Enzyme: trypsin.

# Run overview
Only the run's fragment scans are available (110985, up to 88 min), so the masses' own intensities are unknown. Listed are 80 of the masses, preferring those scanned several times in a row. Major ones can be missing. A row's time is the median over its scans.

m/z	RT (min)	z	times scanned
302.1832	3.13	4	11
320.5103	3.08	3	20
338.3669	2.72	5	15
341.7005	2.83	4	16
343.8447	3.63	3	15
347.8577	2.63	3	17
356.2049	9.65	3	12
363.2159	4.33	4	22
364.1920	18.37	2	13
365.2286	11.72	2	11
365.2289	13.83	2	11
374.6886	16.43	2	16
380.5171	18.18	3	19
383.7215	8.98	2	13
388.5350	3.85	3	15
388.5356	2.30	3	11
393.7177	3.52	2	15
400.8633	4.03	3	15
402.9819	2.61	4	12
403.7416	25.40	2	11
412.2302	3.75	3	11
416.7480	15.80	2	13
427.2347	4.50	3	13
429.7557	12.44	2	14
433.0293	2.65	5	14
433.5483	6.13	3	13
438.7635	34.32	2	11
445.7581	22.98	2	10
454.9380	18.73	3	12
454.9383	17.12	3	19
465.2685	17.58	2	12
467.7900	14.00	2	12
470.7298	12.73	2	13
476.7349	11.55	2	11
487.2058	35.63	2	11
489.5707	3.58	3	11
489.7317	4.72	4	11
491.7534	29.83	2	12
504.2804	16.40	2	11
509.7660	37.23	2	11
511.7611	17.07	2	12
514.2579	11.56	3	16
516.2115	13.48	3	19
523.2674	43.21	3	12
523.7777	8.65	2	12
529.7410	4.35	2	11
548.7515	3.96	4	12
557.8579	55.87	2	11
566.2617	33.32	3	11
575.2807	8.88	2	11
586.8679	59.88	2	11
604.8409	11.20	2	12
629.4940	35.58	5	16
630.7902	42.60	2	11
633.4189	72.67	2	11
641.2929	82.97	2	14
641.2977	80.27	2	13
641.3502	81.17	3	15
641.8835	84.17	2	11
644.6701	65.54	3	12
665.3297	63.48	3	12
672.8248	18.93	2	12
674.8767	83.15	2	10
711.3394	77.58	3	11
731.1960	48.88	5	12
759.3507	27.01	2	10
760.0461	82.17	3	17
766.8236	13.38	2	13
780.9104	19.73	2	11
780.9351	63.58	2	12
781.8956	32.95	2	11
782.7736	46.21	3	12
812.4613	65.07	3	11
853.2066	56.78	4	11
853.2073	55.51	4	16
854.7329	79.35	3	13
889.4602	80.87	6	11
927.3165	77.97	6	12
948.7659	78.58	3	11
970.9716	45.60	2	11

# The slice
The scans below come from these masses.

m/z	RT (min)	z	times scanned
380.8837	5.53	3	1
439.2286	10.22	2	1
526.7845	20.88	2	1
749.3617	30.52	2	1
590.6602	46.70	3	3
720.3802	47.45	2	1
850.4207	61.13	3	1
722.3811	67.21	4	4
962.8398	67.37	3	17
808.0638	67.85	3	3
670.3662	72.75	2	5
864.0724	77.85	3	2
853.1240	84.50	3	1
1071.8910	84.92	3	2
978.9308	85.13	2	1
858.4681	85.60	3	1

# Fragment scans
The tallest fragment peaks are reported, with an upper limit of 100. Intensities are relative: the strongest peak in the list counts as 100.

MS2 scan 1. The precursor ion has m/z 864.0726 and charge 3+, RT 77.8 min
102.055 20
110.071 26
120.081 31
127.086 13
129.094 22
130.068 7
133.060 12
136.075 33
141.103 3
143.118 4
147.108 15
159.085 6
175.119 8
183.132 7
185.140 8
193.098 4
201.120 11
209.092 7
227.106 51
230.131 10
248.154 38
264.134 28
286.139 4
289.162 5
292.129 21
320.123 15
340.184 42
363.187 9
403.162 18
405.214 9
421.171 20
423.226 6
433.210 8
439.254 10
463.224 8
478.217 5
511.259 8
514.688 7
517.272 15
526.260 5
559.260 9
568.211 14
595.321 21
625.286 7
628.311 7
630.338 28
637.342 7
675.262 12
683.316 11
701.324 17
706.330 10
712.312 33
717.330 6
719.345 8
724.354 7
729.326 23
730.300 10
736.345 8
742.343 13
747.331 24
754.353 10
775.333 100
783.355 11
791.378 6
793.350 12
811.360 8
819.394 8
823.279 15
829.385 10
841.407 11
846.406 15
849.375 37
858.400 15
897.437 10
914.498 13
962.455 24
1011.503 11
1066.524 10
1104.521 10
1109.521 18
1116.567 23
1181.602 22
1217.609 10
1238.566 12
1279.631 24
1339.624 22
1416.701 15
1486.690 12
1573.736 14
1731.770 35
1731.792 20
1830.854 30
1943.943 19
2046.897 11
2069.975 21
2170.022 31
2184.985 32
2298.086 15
Best match: QYEPELVGTSFTEFLHSFDDTK (confidence 0.99)
Peaks accounted for: 363.187: y3 | 478.217: y4 | 625.286: y5 | 712.312: y6 | 849.375: y7 | 962.455: y8 | 1109.521: y9 | 1238.566: y10 | 1339.624: y11 | 1486.690: y12 | 1573.736: y13 | 1731.792: y15 | 1830.854: y16 | 1943.943: y17 | 2170.022: y19 | 292.129: b2 | 421.171: b3 | 1104.521: b10 | 829.385: y14-NH3(2+) | 403.162: b3-H2O | 742.343: b6-H2O | 841.407: b7-H2O | 264.134: a2 | 858.400: precursor-NH3(3+) | 340.184: internal PEL | 439.254: internal PELV | 102.055: imm. E | 110.071: imm. H | 120.081: imm. F | 136.075: imm. Y

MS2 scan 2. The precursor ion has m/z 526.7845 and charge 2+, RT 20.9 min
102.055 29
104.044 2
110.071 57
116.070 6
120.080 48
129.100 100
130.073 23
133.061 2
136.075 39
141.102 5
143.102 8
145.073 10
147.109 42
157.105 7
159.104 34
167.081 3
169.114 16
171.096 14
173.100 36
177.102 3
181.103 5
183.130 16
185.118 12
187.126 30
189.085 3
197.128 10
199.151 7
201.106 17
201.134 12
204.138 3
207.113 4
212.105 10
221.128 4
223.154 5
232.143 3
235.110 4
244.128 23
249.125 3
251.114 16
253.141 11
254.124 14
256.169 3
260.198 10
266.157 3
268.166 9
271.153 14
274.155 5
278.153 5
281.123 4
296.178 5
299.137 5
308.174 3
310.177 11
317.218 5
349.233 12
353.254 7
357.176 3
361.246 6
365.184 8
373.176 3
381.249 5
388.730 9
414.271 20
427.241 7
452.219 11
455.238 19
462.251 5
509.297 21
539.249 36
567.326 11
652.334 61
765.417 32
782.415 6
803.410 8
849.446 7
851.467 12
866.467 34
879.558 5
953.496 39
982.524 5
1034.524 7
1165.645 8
Best match: VSTLLSSSMK (confidence 0.99)
Peaks accounted for: 278.153: y2 | 365.184: y3 | 452.219: y4 | 539.249: y5 | 652.334: y6 | 765.417: y7 | 866.467: y8 | 953.496: y9 | 849.446: y8-NH3

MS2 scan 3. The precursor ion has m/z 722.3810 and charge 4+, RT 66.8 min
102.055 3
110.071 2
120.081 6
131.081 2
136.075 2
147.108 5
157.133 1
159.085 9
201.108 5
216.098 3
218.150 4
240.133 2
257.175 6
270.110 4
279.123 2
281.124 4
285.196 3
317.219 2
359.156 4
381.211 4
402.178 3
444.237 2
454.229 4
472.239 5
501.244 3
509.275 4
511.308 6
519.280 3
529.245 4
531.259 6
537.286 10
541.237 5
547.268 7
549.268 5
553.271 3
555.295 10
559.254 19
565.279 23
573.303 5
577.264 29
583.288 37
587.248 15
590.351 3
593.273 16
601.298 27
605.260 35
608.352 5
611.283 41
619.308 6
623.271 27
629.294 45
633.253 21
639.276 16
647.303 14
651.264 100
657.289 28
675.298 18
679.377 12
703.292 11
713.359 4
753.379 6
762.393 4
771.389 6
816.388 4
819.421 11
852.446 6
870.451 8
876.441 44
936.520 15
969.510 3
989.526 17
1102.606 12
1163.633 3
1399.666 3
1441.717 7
Best match: GTEALLDAVVASSQAGNTVIIGGGDTATVAK (confidence 0.90)
Peaks accounted for: 218.150: y2 | 317.219: y3 | 590.351: y6 | 762.393: y8 | 819.421: y9 | 876.441: y10 | 989.526: y11 | 1102.606: y12 | 359.156: b4 | 472.239: b5 | 771.389: b8 | 870.451: b9 | 270.110: b3-H2O | 454.229: b5-H2O | 753.379: b8-H2O | 852.446: b9-H2O | 131.081: a2 | 102.055: imm. E

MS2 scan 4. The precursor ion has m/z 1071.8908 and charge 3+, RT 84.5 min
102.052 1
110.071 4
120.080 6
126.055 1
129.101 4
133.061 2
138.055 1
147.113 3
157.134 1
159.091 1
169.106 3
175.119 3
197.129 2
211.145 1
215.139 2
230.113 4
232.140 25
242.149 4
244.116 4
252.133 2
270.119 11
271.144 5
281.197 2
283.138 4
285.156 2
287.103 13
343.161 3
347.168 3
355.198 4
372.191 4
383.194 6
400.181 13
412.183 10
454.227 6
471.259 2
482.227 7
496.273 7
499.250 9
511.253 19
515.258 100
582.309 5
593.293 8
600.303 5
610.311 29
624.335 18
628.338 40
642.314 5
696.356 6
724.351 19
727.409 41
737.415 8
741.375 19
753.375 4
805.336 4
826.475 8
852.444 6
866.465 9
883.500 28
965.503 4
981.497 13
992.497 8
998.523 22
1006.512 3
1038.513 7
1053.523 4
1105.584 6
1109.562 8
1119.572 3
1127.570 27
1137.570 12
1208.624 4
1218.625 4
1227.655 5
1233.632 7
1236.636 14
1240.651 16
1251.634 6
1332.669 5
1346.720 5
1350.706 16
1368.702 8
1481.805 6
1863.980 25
Best match: DGNLVEIPANEVVPGDILQLEDGVVIPADGR (confidence 0.99)
Peaks accounted for: 175.119: y1 | 232.140: y2 | 347.168: y3 | 515.258: y5 | 628.338: y6 | 727.409: y7 | 826.475: y8 | 883.500: y9 | 998.523: y10 | 1127.570: y11 | 1240.651: y12 | 1368.702: y13 | 1481.805: y14 | 1863.980: y18 | 287.103: b3 | 400.181: b4 | 499.250: b5 | 741.375: b7 | 1251.634: b12 | 1350.706: b13 | 355.198: y7-H2O(2+) | 866.465: y9-NH3 | 981.497: y10-NH3 | 1109.562: y11-H2O | 482.227: b5-NH3 | 724.351: b7-NH3 | 1332.669: b13-H2O | 471.259: a5 | 197.129: internal VP | 211.145: internal IP | 242.149: internal LQ | 283.138: internal PAN | 285.156: internal GNL | 343.161: internal NEV | 383.194: internal PGDI | 412.183: internal PANE | 496.273: internal PGDIL | 511.253: internal PANEV | 624.335: internal PGDILQ

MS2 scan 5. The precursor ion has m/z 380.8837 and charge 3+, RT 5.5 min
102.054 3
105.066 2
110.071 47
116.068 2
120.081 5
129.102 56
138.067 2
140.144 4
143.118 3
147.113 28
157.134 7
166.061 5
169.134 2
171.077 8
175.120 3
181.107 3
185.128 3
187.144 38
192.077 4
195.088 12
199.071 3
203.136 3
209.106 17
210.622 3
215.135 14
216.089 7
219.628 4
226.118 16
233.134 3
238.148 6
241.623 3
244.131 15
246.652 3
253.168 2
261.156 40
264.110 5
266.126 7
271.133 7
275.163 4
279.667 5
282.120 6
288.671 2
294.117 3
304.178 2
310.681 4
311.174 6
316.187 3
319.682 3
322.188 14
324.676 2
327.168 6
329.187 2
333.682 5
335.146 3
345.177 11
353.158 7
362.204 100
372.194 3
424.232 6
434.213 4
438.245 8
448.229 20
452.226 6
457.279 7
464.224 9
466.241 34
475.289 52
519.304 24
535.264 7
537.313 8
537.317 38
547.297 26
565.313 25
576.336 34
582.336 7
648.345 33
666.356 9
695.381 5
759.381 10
Best match: IAHGSVTITNK (confidence 0.99)
Peaks accounted for: 147.113: y1 | 261.156: y2 | 362.204: y3 | 475.289: y4 | 238.148: y4(2+) | 576.336: y5 | 288.671: y5(2+) | 185.128: b2 | 322.188: b3 | 466.241: b5 | 565.313: b6 | 666.356: b7 | 333.682: b7(2+) | 129.102: y1-H2O | 244.131: y2-NH3 | 345.177: y3-NH3 | 457.279: y4-H2O | 279.667: y5-H2O(2+) | 304.178: b3-H2O | 448.229: b5-H2O | 547.297: b6-H2O | 648.345: b7-H2O | 324.676: b7-H2O(2+) | 157.134: a2 | 438.245: a5 | 537.317: a6 | 195.088: internal HG | 264.110: internal HGS-H2O | 266.126: internal AHG | 282.120: internal HGS | 316.187: internal TIT | 353.158: internal AHGS | 110.071: imm. H

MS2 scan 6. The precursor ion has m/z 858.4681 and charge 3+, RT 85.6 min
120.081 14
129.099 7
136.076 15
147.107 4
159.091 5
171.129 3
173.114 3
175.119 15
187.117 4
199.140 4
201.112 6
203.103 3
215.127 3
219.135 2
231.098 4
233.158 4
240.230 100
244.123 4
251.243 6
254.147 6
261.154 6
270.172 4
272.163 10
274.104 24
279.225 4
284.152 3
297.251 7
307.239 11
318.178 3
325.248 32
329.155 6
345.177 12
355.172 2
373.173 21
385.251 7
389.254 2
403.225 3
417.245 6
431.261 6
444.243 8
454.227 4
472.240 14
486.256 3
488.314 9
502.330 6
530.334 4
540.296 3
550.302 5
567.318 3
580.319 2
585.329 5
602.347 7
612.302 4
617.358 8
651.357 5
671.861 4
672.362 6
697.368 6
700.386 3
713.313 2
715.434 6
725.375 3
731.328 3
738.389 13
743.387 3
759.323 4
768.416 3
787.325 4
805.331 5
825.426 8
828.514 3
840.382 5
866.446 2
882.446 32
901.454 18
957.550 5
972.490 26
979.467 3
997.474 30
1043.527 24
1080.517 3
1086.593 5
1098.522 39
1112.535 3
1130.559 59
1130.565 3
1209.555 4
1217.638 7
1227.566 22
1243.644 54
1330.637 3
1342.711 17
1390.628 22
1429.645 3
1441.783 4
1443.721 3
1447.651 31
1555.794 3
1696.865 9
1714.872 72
Best match: ATVLIETLPAAFQMEEIIWQLR selected as M+1 (confidence 0.80)
Peaks accounted for: 175.119: y1 | 602.347: y4 | 715.434: y5 | 828.514: y6 | 957.550: y7 | 1086.593: y8 | 1217.638: y9 | 866.446: y14(2+) | 272.163: b3 | 385.251: b4 | 1714.872: y14-NH3 | 254.147: b3-H2O | 120.081: imm. F | 159.091: imm. W

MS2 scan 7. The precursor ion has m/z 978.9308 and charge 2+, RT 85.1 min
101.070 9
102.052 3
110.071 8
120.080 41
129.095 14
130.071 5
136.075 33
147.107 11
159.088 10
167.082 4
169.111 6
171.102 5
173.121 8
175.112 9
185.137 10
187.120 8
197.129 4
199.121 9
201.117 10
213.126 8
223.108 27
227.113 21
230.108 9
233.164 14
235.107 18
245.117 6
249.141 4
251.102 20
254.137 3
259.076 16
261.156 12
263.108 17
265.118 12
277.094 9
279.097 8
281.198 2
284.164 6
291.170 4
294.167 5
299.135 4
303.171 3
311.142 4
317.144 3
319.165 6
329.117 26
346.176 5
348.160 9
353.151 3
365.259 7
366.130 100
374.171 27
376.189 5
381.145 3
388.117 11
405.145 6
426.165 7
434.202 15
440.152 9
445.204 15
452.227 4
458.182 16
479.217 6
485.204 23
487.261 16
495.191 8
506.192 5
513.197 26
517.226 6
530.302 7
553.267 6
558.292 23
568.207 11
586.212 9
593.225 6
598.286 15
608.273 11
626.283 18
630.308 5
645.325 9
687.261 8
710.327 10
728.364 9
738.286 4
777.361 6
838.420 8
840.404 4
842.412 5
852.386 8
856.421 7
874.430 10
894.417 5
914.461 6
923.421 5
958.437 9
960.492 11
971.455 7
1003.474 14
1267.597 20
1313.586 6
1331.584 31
Best match: SYDFLPEFLASTQEM[+15.9949]Y (confidence 0.99)
Peaks accounted for: 329.117: y2 | 586.212: y4 | 687.261: y5 | 1331.584: y11 | 251.102: b2 | 366.130: b3 | 513.197: b4 | 626.283: b5 | 852.386: b7 | 265.118: y2-CH4SO | 440.152: y3-H2O | 568.207: y4-H2O | 894.417: y8-CH4SO | 1313.586: y11-H2O | 495.191: b4-H2O | 608.273: b5-H2O | 223.108: a2 | 485.204: a4 | 598.286: a5 | 299.135: internal STQ-H2O | 317.144: internal STQ | 374.171: internal PEF | 376.189: internal DFL | 405.145: internal QEM[+15.9949] | 426.165: internal YDF | 506.192: internal TQEM[+15.9949] | 558.292: internal PEFLA | 645.325: internal PEFLAS | 101.070: imm. Q | 120.080: imm. F | 136.075: imm. Y

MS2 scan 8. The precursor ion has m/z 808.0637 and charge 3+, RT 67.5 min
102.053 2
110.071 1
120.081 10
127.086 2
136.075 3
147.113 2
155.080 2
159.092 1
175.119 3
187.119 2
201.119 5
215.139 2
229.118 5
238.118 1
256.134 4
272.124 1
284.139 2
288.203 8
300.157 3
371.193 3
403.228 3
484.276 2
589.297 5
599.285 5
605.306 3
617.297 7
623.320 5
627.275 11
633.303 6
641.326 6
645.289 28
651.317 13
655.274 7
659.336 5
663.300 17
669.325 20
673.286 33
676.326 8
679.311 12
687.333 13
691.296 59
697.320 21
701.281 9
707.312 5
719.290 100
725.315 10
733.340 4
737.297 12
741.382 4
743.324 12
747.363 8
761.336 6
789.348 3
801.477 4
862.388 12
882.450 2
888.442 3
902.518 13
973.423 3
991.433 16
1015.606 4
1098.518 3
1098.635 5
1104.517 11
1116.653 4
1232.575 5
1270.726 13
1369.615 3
Best match: no peptide assigned
A peptide near this m/z would explain some peaks: VEAALADAFSTLQIEDASADDLR/3 at m/z 807.73, with 175.119: y1 | 229.118: b2 | 288.203: y2 | 300.157: b3 | 371.193: b4 | 403.228: y3 | 484.276: b5 | 589.297: y5 | 676.326: y6 | 741.382: b8 | 747.363: y7 | 862.388: y8 | 888.442: b9 | 991.433: y9 | 1104.517: y10 | 1232.575: y11

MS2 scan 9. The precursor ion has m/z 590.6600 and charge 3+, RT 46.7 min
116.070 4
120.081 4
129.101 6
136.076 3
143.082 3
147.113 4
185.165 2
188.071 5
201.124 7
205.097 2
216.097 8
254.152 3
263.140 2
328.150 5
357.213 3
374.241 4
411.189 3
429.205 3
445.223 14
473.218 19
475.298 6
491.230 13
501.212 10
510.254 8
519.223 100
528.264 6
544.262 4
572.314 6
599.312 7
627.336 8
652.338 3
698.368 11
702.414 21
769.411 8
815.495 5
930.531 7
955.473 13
Best match: VPETTVAAADLLNTNIK (confidence 0.99)
Peaks accounted for: 147.113: y1 | 374.241: y3 | 702.414: y6 | 815.495: y7 | 930.531: y8 | 572.314: y11(2+) | 528.264: b5 | 627.336: b6 | 698.368: b7 | 769.411: b8 | 955.473: b10 | 129.101: y1-H2O | 357.213: y3-NH3 | 510.254: b5-H2O | 328.150: internal PET

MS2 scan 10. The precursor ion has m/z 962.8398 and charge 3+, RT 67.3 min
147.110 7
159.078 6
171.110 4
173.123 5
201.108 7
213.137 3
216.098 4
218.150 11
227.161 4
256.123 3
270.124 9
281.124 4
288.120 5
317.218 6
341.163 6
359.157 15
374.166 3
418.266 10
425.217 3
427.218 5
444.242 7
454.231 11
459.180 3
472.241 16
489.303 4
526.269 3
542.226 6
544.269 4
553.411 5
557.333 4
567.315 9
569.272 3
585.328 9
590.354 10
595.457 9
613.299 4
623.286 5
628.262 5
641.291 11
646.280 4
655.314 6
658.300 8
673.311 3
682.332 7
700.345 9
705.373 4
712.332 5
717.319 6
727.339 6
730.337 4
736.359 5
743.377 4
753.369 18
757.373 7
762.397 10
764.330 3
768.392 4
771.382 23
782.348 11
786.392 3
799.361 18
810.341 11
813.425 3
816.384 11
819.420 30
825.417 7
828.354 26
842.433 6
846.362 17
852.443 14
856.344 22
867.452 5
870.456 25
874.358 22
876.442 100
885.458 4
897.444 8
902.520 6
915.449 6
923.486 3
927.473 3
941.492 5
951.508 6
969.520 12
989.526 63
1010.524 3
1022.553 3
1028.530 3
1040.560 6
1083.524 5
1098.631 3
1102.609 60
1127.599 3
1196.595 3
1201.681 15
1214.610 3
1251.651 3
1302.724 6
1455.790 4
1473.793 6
Same neutral mass as scan 3, at another charge. The peaks in common include that scan's y2, y3, y6, y8, y9, y10, y11 and y12.
Best match: GTEALLDAVVASSQAGNTVIIGGGDTATVAK (confidence 0.99)
Peaks accounted for: 147.110: y1 | 218.150: y2 | 317.218: y3 | 418.266: y4 | 489.303: y5 | 590.354: y6 | 705.373: y7 | 762.397: y8 | 819.420: y9 | 876.442: y10 | 989.526: y11 | 1102.609: y12 | 1201.681: y13 | 1302.724: y14 | 1473.793: y16 | 159.078: b2 | 288.120: b3 | 359.157: b4 | 472.241: b5 | 585.328: b6 | 700.345: b7 | 771.382: b8 | 870.456: b9 | 969.520: b10 | 1040.560: b11 | 1127.599: b12 | 1455.790: y16-H2O | 454.231: b5-H2O | 567.315: b6-H2O | 682.332: b7-H2O | 753.369: b8-H2O | 852.443: b9-H2O | 951.508: b10-H2O | 1022.553: b11-H2O | 444.242: a5 | 557.333: a6 | 216.098: internal SQ | 374.166: internal ASSQ

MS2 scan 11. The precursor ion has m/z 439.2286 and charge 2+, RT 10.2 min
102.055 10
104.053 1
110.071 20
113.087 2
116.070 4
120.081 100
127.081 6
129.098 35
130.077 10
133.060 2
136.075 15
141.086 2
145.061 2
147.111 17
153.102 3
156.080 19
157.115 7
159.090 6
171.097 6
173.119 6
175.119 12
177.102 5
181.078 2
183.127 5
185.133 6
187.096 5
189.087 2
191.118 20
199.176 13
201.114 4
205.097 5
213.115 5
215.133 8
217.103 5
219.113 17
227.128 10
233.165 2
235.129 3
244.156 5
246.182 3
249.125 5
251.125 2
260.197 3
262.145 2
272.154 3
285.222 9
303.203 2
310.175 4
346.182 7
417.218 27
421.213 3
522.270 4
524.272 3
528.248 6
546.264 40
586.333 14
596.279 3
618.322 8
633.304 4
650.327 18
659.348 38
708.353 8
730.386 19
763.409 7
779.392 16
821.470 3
Best match: FAIEAGNR (confidence 0.99)
Peaks accounted for: 175.119: y1 | 346.182: y3 | 417.218: y4 | 546.264: y5 | 659.348: y6 | 730.386: y7 | 219.113: b2 | 528.248: y5-H2O | 191.118: a2 | 102.055: imm. E | 120.081: imm. F

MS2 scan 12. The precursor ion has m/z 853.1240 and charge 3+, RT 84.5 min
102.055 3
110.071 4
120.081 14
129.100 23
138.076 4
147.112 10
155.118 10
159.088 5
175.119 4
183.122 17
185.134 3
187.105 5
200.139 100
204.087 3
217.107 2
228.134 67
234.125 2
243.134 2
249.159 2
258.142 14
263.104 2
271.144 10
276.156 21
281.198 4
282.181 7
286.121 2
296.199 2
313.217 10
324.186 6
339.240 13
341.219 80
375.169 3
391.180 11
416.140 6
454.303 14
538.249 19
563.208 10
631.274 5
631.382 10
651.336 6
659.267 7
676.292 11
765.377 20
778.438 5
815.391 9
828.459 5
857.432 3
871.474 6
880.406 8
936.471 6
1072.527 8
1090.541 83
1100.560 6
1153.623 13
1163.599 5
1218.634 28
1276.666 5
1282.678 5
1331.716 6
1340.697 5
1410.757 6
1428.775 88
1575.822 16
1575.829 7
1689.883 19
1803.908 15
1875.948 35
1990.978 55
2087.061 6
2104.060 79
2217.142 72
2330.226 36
Best match: NLLLLDADNFPIKPLDNIFDEK (confidence 0.99)
Peaks accounted for: 147.112: y1 | 276.156: y2 | 391.180: y3 | 538.249: y4 | 651.336: y5 | 765.377: y6 | 880.406: y7 | 1090.541: y9 | 1218.634: y10 | 1331.716: y11 | 1428.775: y12 | 1575.829: y13 | 1689.883: y14 | 1875.948: y16 | 1990.978: y17 | 2104.060: y18 | 2217.142: y19 | 2330.226: y20 | 228.134: b2 | 341.219: b3 | 454.303: b4 | 258.142: y2-H2O | 1072.527: y9-H2O | 1410.757: y12-H2O | 1100.560: y19-NH3(2+) | 200.139: a2 | 263.104: internal FD | 339.240: internal PIK | 416.140: internal DADN | 102.055: imm. E | 120.081: imm. F

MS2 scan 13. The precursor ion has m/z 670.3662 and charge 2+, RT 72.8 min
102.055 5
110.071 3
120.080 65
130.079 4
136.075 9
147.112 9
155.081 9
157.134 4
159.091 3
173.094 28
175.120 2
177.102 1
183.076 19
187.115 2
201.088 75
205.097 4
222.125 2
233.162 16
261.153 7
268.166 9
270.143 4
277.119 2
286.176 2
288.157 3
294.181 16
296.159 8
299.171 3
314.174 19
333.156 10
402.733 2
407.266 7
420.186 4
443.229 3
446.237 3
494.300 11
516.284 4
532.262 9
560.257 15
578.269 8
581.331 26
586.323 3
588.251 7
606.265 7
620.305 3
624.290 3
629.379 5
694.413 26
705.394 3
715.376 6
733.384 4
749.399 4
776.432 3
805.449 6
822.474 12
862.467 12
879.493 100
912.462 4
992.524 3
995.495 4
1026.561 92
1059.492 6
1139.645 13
Best match: EAIFGQLSSLFK (confidence 0.99)
Peaks accounted for: 147.112: y1 | 294.181: y2 | 407.266: y3 | 494.300: y4 | 581.331: y5 | 694.413: y6 | 822.474: y7 | 879.493: y8 | 1026.561: y9 | 1139.645: y10 | 201.088: b2 | 314.174: b3 | 805.449: y7-NH3 | 402.733: y7-H2O(2+) | 862.467: y8-NH3 | 183.076: b2-H2O | 296.159: b3-H2O | 443.229: b4-H2O | 102.055: a1 | 173.094: a2 | 286.176: a3 | 177.102: internal FG-CO | 205.097: internal FG | 270.143: internal LSS-H2O | 288.157: internal LSS | 299.171: internal GQL | 333.156: internal FGQ | 446.237: internal IFGQ | 120.080: imm. F

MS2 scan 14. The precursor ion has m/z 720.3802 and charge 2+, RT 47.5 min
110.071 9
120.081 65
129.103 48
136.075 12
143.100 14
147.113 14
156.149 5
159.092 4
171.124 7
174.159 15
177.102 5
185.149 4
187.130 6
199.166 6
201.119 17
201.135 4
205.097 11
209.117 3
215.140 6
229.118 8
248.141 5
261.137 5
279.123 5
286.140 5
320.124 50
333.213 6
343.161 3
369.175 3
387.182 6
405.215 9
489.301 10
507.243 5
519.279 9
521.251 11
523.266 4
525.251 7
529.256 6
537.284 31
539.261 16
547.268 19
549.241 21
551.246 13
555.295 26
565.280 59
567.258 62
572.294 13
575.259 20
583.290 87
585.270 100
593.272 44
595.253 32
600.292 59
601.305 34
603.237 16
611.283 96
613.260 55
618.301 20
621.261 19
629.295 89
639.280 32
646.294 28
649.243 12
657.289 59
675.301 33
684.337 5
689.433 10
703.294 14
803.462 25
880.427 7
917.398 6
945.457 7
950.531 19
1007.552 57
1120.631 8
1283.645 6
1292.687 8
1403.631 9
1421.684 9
Best match: FGDLGFNSLK[+27.9949]SVK (confidence 0.90)
Peaks accounted for: 147.113: y1 | 333.213: y3 | 489.301: y4 | 803.462: y7 | 950.531: y8 | 1007.552: y9 | 1120.631: y10 | 1292.687: y12 | 205.097: b2 | 320.124: b3 | 129.103: y1-H2O | 177.102: a2 | 120.081: imm. F

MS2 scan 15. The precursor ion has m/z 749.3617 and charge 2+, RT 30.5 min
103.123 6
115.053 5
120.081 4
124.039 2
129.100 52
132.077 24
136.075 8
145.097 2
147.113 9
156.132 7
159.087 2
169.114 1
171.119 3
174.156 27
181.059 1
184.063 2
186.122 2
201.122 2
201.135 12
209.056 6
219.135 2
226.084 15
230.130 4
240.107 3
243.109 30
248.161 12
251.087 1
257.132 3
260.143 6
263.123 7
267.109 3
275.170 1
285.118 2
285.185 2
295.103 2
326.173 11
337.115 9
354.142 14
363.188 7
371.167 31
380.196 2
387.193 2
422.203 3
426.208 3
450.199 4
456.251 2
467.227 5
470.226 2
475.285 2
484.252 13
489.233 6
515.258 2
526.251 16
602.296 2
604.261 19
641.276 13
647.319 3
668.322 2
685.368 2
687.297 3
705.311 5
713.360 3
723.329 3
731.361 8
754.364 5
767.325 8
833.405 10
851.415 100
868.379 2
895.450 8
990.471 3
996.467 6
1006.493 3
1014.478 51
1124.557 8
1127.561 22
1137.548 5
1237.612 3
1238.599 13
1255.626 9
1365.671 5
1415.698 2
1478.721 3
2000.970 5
Best match: NQQLYPLDYDTK (confidence 0.99)
Peaks accounted for: 147.113: y1 | 248.161: y2 | 363.188: y3 | 526.251: y4 | 641.276: y5 | 754.364: y6 | 851.415: y7 | 426.208: y7(2+) | 1014.478: y8 | 1127.561: y9 | 1255.626: y10 | 243.109: b2 | 371.167: b3 | 484.252: b4 | 647.319: b5 | 833.405: y7-H2O | 996.467: y8-H2O | 1237.612: y10-H2O | 1238.599: y10-NH3 | 1365.671: y11-H2O | 226.084: b2-NH3 | 354.142: b3-NH3 | 467.227: b4-NH3 | 326.173: internal PLD | 489.233: internal YPLD | 604.261: internal PLDYD | 705.311: internal PLDYDT | 136.075: imm. Y

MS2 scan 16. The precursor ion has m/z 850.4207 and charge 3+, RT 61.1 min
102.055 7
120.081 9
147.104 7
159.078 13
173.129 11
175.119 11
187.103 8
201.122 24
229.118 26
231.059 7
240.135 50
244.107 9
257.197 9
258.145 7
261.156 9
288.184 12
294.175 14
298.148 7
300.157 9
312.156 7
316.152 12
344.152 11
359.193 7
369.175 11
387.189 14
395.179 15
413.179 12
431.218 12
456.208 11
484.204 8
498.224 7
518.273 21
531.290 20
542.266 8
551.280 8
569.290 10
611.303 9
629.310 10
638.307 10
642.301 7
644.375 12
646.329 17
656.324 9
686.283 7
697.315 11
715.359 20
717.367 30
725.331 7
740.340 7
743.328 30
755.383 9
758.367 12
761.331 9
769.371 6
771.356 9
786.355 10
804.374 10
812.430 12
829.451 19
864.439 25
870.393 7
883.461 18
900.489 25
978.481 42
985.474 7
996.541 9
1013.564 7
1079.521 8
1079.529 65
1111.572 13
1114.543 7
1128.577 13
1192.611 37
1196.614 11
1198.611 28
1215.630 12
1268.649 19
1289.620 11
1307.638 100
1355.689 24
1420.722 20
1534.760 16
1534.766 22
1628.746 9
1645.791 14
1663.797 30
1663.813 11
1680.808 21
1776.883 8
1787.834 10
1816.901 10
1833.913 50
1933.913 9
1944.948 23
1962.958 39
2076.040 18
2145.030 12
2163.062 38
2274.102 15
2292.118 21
Best match: GTVESLEGLENIDLTNFAQSHFK (confidence 0.99)
Peaks accounted for: 518.273: y4 | 646.329: y5 | 717.367: y6 | 864.439: y7 | 978.481: y8 | 1079.529: y9 | 1192.611: y10 | 1307.638: y11 | 1420.722: y12 | 1534.766: y13 | 1663.813: y14 | 1776.883: y15 | 1833.913: y16 | 1962.958: y17 | 2076.040: y18 | 2163.062: y19 | 2292.118: y20 | 159.078: b2 | 258.145: b3 | 387.189: b4 | 629.310: y5-NH3 | 1289.620: y11-H2O | 1645.791: y14-H2O | 1816.901: y16-NH3 | 1944.948: y17-H2O | 2274.102: y20-H2O | 240.135: b3-H2O | 369.175: b4-H2O | 456.208: b5-H2O | 569.290: b6-H2O | 359.193: a4 | 173.129: internal TV-CO | 201.122: internal TV | 229.118: internal VE | 300.157: internal LEG | 316.152: internal VES | 102.055: imm. E | 120.081: imm. F

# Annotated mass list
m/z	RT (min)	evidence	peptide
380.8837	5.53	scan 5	IAHGSVTITNK
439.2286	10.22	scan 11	FAIEAGNR
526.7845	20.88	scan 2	VSTLLSSSMK
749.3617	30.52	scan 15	NQQLYPLDYDTK
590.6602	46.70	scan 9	VPETTVAAADLLNTNIK
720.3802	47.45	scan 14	FGDLGFNSLK[+27.9949]SVK
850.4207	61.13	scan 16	GTVESLEGLENIDLTNFAQSHFK
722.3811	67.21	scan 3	GTEALLDAVVASSQAGNTVIIGGGDTATVAK
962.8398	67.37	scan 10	GTEALLDAVVASSQAGNTVIIGGGDTATVAK
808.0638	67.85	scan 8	unlabelled
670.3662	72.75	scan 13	EAIFGQLSSLFK
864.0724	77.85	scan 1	QYEPELVGTSFTEFLHSFDDTK
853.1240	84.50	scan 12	NLLLLDADNFPIKPLDNIFDEK
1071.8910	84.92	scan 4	DGNLVEIPANEVVPGDILQLEDGVVIPADGR
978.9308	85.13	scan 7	SYDFLPEFLASTQEM[+15.9949]Y
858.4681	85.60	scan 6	ATVLIETLPAAFQMEEIIWQLR selected as M+1 (uncertain)